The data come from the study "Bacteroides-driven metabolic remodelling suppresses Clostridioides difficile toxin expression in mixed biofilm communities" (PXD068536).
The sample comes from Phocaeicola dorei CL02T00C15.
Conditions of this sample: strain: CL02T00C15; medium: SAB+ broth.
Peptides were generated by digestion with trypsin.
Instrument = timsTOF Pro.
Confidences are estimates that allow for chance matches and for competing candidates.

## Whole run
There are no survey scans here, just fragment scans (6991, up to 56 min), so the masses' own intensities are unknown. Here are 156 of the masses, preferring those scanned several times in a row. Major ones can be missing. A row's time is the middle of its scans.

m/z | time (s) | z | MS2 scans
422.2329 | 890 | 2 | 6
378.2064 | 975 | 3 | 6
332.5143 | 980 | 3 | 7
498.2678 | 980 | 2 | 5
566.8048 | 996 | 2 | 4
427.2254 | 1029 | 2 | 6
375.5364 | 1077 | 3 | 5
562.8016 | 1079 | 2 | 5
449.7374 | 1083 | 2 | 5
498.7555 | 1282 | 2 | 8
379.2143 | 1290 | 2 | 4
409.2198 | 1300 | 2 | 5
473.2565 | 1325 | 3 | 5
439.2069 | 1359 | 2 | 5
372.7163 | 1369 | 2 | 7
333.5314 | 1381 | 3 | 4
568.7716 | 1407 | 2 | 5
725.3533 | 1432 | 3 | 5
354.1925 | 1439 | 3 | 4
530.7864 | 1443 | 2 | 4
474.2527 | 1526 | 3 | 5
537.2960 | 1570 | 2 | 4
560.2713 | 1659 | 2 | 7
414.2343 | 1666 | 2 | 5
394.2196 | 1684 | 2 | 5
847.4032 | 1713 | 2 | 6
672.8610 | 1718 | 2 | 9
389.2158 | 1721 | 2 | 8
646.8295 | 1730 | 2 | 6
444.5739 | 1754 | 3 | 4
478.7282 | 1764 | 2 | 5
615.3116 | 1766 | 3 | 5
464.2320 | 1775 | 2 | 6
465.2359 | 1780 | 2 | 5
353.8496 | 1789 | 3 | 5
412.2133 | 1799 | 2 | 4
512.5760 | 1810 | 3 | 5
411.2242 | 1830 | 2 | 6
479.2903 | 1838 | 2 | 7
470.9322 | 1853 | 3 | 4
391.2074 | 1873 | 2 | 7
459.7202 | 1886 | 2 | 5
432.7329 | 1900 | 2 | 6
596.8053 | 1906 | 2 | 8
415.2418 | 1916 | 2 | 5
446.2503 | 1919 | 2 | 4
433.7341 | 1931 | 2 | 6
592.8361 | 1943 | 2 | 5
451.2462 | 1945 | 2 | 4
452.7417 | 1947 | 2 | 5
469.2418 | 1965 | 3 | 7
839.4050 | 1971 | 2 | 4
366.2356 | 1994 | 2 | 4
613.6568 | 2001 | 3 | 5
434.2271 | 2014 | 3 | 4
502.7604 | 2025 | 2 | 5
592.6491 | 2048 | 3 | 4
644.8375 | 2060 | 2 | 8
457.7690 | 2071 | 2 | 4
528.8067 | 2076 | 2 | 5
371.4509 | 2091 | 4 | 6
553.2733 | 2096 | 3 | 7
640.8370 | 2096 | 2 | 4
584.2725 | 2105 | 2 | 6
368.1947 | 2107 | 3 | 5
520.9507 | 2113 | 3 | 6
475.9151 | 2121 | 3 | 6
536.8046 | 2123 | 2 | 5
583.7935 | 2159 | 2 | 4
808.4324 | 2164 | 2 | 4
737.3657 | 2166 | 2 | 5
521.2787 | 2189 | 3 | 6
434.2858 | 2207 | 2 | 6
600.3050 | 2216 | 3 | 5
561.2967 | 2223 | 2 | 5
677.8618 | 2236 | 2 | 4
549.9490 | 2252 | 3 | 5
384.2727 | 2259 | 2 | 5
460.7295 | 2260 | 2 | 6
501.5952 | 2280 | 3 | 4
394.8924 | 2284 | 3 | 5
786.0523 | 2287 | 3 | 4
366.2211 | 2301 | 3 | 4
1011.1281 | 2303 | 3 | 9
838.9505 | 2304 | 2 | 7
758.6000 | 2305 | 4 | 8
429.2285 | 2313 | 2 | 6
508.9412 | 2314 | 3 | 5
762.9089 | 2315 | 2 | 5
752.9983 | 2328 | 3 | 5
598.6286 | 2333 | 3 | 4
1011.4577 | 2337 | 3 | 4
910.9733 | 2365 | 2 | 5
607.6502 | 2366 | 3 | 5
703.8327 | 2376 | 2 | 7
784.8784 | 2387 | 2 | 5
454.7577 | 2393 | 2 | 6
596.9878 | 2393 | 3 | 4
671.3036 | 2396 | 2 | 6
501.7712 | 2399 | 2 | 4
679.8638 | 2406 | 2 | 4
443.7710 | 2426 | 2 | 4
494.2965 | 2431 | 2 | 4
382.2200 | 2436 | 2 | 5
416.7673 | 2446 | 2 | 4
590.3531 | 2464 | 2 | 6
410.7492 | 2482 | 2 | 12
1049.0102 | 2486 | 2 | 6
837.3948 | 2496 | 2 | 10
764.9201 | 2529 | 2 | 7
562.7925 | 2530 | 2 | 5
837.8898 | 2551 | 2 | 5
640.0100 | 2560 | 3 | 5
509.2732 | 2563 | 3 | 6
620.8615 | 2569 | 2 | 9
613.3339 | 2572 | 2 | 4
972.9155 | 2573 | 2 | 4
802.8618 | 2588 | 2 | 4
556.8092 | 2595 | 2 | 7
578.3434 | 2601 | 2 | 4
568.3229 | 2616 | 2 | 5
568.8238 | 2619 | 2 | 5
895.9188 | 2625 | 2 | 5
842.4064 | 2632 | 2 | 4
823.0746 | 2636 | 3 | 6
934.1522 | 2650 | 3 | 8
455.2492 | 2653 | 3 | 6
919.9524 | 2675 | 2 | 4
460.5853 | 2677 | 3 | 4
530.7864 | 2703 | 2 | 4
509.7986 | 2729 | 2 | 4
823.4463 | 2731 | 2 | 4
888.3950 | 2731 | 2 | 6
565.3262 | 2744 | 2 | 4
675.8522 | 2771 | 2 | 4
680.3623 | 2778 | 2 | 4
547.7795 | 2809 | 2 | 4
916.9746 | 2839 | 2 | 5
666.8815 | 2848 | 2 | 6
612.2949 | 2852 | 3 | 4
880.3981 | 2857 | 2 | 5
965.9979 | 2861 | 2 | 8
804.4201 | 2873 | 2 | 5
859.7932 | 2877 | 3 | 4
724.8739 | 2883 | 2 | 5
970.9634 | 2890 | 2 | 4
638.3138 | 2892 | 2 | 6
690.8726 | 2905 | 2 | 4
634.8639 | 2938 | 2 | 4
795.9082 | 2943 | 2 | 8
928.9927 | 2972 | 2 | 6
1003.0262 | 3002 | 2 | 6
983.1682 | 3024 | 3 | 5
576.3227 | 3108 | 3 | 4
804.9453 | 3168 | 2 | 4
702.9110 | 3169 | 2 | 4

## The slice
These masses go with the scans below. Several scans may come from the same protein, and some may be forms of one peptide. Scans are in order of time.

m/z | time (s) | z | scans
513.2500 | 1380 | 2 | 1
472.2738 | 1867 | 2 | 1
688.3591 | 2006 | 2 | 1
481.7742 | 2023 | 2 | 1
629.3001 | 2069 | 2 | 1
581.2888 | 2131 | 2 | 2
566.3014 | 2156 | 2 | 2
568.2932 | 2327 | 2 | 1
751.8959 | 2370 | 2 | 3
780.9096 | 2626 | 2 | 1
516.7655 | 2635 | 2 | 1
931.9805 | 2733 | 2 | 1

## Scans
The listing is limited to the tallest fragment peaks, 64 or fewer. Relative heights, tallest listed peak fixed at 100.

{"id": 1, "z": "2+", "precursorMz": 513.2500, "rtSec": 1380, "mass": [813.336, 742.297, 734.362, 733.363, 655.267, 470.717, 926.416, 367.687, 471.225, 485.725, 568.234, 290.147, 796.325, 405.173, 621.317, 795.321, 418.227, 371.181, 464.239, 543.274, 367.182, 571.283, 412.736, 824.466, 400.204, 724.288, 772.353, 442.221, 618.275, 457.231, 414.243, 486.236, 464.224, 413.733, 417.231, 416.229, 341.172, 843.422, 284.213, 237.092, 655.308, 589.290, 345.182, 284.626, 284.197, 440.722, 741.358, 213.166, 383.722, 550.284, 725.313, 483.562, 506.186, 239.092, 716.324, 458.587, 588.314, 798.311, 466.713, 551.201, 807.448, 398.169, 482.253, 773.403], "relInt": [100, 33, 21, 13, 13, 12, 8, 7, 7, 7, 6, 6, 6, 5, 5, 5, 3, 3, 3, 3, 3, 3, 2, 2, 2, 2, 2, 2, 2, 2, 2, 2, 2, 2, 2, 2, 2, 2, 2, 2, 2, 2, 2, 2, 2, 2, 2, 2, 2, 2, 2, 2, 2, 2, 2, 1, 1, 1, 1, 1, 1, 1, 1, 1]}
Fragment assignments: {"284.197": "b3", "284.626": "y4^2+", "290.147": "y2", "398.169": "y7-H2O^2+", "405.173": "y3", "551.201": "y4-NH3", "568.234": "y4", "621.317": "b6", "655.267": "y5", "724.288": "y6-H2O", "742.297": "y6", "795.321": "y7-H2O", "796.325": "y7-NH3", "813.336": "y7", "926.416": "y8"}
ID: VIASSYDDR
Certainty: very strong, 99%
Source protein: SPOR domain-containing protein (FSA04_06290, A0A5C6L8S7)

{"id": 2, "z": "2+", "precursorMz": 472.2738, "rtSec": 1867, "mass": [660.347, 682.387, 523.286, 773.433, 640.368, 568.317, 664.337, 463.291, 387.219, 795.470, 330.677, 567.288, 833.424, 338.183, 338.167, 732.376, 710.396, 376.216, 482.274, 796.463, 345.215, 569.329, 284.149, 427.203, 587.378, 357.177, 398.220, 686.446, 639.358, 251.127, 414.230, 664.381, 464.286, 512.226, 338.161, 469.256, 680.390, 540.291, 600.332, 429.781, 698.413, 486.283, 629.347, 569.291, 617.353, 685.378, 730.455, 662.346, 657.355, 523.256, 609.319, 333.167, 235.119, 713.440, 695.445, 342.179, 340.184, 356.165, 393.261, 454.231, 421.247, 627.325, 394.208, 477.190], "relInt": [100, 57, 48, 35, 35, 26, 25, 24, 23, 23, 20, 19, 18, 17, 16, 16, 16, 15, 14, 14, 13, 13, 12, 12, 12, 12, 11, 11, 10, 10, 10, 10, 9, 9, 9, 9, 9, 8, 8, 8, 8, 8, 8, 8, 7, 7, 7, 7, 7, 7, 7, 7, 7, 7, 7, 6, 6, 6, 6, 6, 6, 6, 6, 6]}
Fragment assignments: {"330.677": "y6^2+", "376.216": "y4", "387.219": "y7^2+", "398.220": "int IHF", "469.256": "int IHFA", "523.286": "y5", "568.317": "b5", "639.358": "b6", "660.347": "y6", "710.396": "b7", "773.433": "y7"}
ID: GIIHFAASK
Certainty: very strong, 99%
Source protein: UDP-glucose 4-epimerase (galE, A0A5C6KWG7)

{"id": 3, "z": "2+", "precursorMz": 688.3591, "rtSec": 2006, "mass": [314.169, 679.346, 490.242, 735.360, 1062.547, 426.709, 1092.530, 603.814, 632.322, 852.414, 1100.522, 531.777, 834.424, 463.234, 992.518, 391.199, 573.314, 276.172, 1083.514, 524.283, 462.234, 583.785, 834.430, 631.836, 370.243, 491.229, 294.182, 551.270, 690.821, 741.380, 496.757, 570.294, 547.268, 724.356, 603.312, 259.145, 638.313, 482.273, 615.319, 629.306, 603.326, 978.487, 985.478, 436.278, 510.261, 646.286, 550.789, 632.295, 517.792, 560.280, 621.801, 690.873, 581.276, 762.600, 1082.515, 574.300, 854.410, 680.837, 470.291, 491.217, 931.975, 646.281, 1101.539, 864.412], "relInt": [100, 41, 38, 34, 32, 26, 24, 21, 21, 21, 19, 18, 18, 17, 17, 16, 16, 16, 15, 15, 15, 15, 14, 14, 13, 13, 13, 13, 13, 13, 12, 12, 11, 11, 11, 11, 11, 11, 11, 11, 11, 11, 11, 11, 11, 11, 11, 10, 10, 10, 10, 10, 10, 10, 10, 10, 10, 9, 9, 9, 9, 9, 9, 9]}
Fragment assignments: {"462.234": "y4", "524.283": "b7-H2O", "603.312": "y13^2+", "735.360": "y7", "834.430": "y8", "978.487": "y10", "1092.530": "y12"}
ID: IGLGGGSVSSVETGR
Certainty: strong, 90%
Source protein: Phosphoribosylformylglycinamidine synthase (purL, A0A5C6LHN2)

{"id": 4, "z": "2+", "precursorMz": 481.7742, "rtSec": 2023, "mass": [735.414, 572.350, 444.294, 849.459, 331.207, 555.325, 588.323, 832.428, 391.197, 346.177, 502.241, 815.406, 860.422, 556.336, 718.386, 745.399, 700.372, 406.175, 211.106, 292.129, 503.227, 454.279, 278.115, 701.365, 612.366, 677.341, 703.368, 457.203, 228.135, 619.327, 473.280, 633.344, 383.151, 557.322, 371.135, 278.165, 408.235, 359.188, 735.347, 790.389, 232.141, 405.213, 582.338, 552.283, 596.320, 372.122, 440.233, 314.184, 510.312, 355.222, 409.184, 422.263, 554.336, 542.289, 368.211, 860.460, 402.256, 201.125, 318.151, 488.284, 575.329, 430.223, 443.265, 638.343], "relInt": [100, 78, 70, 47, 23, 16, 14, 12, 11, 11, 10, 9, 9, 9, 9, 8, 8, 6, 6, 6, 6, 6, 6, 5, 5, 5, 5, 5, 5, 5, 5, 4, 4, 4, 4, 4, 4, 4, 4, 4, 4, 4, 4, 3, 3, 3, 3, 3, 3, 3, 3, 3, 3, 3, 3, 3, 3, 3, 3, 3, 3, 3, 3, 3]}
Fragment assignments: {"211.106": "b2-NH3", "228.135": "b2", "232.141": "y2", "278.115": "int NY", "278.165": "y5-NH3^2+", "292.129": "int YQ", "314.184": "y3-NH3", "331.207": "y3", "368.211": "y6^2+", "391.197": "b3", "405.213": "int YQI", "406.175": "int NYQ", "444.294": "y4", "555.325": "y5-NH3", "572.350": "y5", "718.386": "y6-NH3", "735.414": "y6", "832.428": "y7-NH3", "849.459": "y7"}
ID: LNYQIVGR
Certainty: very strong, 99%
Source protein: UDP-glucose 4-epimerase (galE, A0A5C6KWG7)

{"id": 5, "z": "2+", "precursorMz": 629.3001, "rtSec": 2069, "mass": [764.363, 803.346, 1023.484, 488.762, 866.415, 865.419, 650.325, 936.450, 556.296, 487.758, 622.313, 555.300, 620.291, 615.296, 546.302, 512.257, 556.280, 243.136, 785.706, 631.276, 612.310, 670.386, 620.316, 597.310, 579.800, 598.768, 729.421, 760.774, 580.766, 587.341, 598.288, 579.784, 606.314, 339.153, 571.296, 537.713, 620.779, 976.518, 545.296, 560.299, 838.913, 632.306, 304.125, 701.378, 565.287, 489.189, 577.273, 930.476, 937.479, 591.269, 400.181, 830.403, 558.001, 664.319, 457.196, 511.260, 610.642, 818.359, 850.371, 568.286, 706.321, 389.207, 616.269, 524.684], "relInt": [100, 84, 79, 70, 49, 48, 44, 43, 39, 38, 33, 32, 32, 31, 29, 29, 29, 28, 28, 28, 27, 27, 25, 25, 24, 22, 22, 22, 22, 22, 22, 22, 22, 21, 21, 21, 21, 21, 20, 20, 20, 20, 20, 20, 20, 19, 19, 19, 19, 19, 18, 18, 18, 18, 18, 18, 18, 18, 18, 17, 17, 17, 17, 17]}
Fragment assignments: {"304.125": "b3-H2O", "577.273": "y10-NH3^2+", "620.291": "precursor-H2O^2+", "620.779": "precursor-NH3^2+", "632.306": "y5-H2O", "650.325": "y5", "764.363": "y6", "865.419": "y7", "866.415": "y7 13C", "936.450": "y8", "1023.484": "y9"}
ID: SFSATNDFVNR
Certainty: very strong, 99%
Source protein: Peptidase S41 (CE91St7_02550, A0AA37KDT2)

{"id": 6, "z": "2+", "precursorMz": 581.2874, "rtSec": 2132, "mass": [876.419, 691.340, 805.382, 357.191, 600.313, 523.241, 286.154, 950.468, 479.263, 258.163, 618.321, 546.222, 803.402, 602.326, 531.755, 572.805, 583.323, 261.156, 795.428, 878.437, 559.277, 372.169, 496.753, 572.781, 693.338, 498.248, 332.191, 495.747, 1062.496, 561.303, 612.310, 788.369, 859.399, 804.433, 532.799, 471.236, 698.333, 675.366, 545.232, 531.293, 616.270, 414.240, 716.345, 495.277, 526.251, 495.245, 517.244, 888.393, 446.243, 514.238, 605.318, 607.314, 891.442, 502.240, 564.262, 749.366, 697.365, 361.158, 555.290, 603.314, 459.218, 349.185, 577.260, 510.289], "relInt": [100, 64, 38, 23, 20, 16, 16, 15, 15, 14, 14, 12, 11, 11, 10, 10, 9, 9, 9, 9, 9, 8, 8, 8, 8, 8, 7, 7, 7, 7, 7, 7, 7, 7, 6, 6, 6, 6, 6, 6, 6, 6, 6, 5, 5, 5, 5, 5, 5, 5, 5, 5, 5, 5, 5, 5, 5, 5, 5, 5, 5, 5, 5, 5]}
Fragment assignments: {"258.163": "a2", "261.156": "y2", "286.154": "b2", "332.191": "y3", "357.191": "b3", "372.169": "int WAN", "471.236": "b4", "479.263": "y4", "523.241": "y9-NH3^2+", "531.755": "y9^2+", "545.232": "int PDFAN", "572.781": "precursor-NH3^2+", "577.260": "y5-NH3", "691.340": "y6", "805.382": "y7", "859.399": "y8-NH3", "876.419": "y8", "1062.496": "y9"}
ID: VWANPDFANK
Certainty: very strong, 99%
Source protein: UDP-glucose 4-epimerase (galE, A0A5C6KWG7)

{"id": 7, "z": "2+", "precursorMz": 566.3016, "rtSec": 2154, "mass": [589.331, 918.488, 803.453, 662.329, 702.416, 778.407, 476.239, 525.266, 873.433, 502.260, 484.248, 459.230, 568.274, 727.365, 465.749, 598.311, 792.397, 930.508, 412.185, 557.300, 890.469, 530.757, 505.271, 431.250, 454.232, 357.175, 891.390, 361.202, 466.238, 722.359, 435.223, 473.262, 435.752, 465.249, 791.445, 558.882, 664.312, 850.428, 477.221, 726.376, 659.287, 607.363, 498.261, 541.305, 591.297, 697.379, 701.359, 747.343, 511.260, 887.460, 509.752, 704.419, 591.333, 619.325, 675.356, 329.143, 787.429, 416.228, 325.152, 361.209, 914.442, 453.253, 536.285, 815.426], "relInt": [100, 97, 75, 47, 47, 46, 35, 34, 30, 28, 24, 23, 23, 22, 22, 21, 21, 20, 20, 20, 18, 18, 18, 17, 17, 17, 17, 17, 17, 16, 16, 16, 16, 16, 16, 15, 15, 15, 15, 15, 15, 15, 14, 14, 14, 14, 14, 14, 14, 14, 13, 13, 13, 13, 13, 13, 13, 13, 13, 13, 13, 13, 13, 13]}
Fragment assignments: {"329.143": "b3", "412.185": "b4-H2O", "476.239": "y4", "525.266": "b5-H2O", "557.300": "precursor-H2O^2+", "589.331": "y5", "702.416": "y6", "803.453": "y7", "918.488": "y8"}
ID: NVDTIIETAR
Certainty: very strong, 99%
Source protein: Peptidase S41 (CE91St7_02550, A0AA37KDT2)

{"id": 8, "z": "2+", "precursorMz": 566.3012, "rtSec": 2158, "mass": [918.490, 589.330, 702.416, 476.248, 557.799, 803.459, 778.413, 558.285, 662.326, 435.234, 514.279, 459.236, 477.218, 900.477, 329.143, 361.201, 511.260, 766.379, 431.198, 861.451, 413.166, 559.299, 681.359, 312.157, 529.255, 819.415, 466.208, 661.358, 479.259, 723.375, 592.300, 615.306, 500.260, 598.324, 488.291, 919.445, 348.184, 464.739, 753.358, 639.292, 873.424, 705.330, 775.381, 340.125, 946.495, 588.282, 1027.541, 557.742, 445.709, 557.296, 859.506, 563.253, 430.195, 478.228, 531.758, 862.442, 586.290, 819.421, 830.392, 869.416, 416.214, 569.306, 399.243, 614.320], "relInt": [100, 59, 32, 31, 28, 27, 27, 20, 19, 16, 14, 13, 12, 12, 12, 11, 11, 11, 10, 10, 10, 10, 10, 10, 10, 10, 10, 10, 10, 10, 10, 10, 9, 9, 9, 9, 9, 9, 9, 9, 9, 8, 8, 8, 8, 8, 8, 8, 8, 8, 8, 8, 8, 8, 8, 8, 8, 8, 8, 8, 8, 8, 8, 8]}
The same precursor as scan 7 and at about the same time. The peaks in common include that scan's b3, y4, y5, y6, y7 and y8.
Fragment assignments: {"329.143": "b3", "413.166": "b4-NH3", "430.195": "b4", "476.248": "y4", "557.296": "precursor-H2O^2+", "557.799": "precursor-NH3^2+", "589.330": "y5", "702.416": "y6", "803.459": "y7", "869.416": "b8-NH3", "900.477": "y8-H2O", "918.490": "y8"}
ID: NVDTIIETAR
Certainty: very strong, 99%
Source protein: Peptidase S41 (CE91St7_02550, A0AA37KDT2)

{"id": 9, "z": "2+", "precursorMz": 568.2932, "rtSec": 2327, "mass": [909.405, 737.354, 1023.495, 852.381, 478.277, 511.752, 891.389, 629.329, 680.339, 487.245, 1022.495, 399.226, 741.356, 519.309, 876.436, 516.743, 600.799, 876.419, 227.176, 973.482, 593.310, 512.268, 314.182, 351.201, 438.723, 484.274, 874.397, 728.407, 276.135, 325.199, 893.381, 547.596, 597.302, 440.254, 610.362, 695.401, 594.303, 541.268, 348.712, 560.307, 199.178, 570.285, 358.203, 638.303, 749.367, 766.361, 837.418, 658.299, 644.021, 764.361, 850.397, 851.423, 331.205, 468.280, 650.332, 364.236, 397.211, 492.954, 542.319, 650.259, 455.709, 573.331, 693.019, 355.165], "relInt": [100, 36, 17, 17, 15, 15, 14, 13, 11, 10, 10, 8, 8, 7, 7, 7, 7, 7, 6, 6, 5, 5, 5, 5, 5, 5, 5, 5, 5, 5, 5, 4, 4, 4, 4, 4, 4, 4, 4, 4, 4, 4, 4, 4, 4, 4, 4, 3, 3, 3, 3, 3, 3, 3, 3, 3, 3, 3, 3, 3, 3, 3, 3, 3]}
Fragment assignments: {"199.178": "a2", "227.176": "b2", "314.182": "y3-NH3", "331.205": "y3", "399.226": "b4", "478.277": "y4", "511.752": "y10^2+", "593.310": "y5", "658.299": "b7", "680.339": "y6", "737.354": "y7", "852.381": "y8", "891.389": "y9-H2O", "909.405": "y9", "1022.495": "y10"}
ID: LLGDGSDFGVR
Certainty: very strong, 99%
Source protein: Glucose-1-phosphate thymidylyltransferase (rfbA, A0A5C6KRR6)

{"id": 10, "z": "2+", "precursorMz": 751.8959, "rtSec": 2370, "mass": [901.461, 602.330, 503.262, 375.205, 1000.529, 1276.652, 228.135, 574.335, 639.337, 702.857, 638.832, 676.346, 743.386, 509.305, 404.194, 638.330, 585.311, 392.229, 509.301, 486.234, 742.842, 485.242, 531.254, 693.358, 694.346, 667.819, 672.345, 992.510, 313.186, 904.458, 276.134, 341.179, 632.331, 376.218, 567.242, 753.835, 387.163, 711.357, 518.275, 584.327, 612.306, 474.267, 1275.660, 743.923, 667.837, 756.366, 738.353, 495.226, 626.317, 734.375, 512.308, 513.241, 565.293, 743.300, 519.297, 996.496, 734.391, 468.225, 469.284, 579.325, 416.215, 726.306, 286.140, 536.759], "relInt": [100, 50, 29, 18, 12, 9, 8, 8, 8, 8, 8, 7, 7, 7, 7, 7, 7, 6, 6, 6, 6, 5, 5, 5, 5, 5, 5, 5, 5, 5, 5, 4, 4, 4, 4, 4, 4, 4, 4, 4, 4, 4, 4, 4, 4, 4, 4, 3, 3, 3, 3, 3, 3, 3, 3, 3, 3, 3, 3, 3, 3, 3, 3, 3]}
Fragment assignments: {"228.135": "b2", "276.134": "int QF", "375.205": "b3", "404.194": "int QFQ", "486.234": "b4-NH3", "503.262": "b4", "518.275": "y4", "574.335": "a5", "584.327": "b5-H2O", "585.311": "b5-NH3", "602.330": "b5", "626.317": "int PQGTEL", "638.330": "y11^2+", "638.832": "y11^2+ 13C", "639.337": "y11^2+ 13C2", "676.346": "y6", "693.358": "y12-H2O^2+", "743.386": "precursor-NH3^2+", "901.461": "y8", "1000.529": "y9", "1275.660": "y11"}
ID: VQFQVPQGTELEK
Certainty: very strong, 99%
Source protein: Biopolymer transporter ExbD (CE91St7_22840, A0A076J5A3)

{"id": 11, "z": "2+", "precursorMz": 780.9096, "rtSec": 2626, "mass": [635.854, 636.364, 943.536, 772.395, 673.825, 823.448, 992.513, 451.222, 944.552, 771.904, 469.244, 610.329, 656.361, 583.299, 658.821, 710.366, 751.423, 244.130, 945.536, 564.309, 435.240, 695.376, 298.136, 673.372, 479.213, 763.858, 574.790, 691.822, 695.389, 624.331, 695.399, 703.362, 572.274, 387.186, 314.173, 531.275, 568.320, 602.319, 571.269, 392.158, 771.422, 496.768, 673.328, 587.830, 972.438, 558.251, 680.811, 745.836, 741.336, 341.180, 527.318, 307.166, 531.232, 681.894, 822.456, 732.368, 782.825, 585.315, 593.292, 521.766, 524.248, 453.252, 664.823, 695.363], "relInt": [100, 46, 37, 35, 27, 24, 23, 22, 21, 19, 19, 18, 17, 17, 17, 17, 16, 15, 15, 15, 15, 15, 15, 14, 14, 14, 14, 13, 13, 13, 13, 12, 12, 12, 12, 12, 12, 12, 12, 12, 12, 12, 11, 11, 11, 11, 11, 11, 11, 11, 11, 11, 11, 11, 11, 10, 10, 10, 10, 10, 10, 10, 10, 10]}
Fragment assignments: {"298.136": "b3-H2O", "387.186": "b4", "435.240": "y3", "531.232": "b6", "771.904": "precursor-H2O^2+", "772.395": "precursor-NH3^2+", "943.536": "y8"}
ID: DTVASGSPINAIM(+15.99)LR
Certainty: strong, 90%
Source protein: UDP-glucose 4-epimerase (galE, A0A5C6KWG7)

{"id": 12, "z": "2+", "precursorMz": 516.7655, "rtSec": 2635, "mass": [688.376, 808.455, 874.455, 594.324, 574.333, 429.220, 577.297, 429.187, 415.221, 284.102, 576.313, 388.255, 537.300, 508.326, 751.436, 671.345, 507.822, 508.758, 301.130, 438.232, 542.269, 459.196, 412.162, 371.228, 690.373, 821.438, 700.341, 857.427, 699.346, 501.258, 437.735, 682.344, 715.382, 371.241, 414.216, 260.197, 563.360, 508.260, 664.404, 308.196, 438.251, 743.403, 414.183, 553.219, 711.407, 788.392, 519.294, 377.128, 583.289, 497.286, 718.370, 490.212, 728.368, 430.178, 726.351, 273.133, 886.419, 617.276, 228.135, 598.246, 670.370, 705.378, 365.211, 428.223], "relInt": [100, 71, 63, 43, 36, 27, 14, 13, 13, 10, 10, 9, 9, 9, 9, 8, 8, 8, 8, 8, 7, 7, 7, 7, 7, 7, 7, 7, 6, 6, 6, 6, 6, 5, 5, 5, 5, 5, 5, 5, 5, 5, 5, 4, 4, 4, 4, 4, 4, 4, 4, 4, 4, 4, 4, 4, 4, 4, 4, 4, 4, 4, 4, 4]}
Fragment assignments: {"260.197": "y2", "273.133": "int WN-CO", "301.130": "int WN", "371.228": "y3-NH3", "388.255": "y3", "429.187": "int NWQ", "429.220": "y6-NH3^2+", "437.735": "y6^2+", "459.196": "b4", "542.269": "int NWQL", "574.333": "y4", "671.345": "y5-NH3", "688.376": "y5", "857.427": "y6-NH3", "874.455": "y6", "886.419": "b7"}
ID: SAWNWQLK
Certainty: very strong, 99%
Source protein: UDP-glucose 4-epimerase (galE, A0A5C6KWG7)

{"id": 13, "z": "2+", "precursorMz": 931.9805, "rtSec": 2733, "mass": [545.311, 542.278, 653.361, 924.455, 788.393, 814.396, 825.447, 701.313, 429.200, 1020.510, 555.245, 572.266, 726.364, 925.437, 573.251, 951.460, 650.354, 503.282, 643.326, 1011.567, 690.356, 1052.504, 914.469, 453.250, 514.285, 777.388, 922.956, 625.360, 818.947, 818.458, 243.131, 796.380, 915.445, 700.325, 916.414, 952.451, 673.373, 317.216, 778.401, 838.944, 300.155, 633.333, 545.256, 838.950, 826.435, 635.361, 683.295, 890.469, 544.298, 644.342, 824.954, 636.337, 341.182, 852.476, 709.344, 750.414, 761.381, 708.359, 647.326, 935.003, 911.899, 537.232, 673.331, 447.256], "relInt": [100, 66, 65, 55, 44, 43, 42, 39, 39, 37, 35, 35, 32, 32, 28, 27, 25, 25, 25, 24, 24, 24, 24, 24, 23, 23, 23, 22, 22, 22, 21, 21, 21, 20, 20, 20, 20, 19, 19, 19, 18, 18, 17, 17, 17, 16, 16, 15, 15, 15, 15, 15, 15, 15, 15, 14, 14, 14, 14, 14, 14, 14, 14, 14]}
Fragment assignments: {"300.155": "b3", "429.200": "b4", "503.282": "y4", "514.285": "a5", "542.278": "b5", "633.333": "y5-NH3", "643.326": "b6", "650.354": "y5", "726.364": "b7-H2O", "761.381": "y6-NH3", "778.401": "y6", "825.447": "b8-H2O", "838.944": "y14^2+", "922.956": "precursor-H2O^2+", "1020.510": "y8"}
ID: GELEITTVNQQFLQDK
Certainty: very strong, 99%
Source protein: Glucose-1-phosphate thymidylyltransferase (rfbA, A0A5C6KRR6)

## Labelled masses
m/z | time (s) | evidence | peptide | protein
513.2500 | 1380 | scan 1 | VIASSYDDR | SPOR domain-containing protein (A0A5C6L8S7)
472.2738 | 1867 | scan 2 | GIIHFAASK | galE
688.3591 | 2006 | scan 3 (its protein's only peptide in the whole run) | IGLGGGSVSSVETGR | purL (rests on one peptide)
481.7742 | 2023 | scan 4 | LNYQIVGR | galE
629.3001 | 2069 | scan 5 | SFSATNDFVNR | Peptidase S41 (A0AA37KDT2)
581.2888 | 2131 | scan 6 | VWANPDFANK | galE
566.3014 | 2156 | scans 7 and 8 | NVDTIIETAR | Peptidase S41 (A0AA37KDT2)
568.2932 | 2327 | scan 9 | LLGDGSDFGVR | rfbA
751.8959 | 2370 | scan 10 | VQFQVPQGTELEK | Biopolymer transporter ExbD (A0A076J5A3)
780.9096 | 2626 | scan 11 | DTVASGSPINAIM(+15.99)LR | galE
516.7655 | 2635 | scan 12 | SAWNWQLK | galE
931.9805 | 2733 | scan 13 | GELEITTVNQQFLQDK | rfbA

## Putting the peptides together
- Scans 2, 4, 6, 11 and 12: 5 peptides of UDP-glucose 4-epimerase (galE, A0A5C6KWG7). These scans cover residues 79-87, 165-179, 290-297, 305-314 and 330-337 of its 344 residues.
- Scans 5, 7 and 8: 2 peptides of Peptidase S41 (CE91St7_02550, A0AA37KDT2). These scans cover residues 248-258 and 325-334 of its 342 residues.
- Scans 9 and 13: 2 peptides of Glucose-1-phosphate thymidylyltransferase (rfbA, A0A5C6KRR6). These scans cover residues 64-74 and 196-211 of its 295 residues.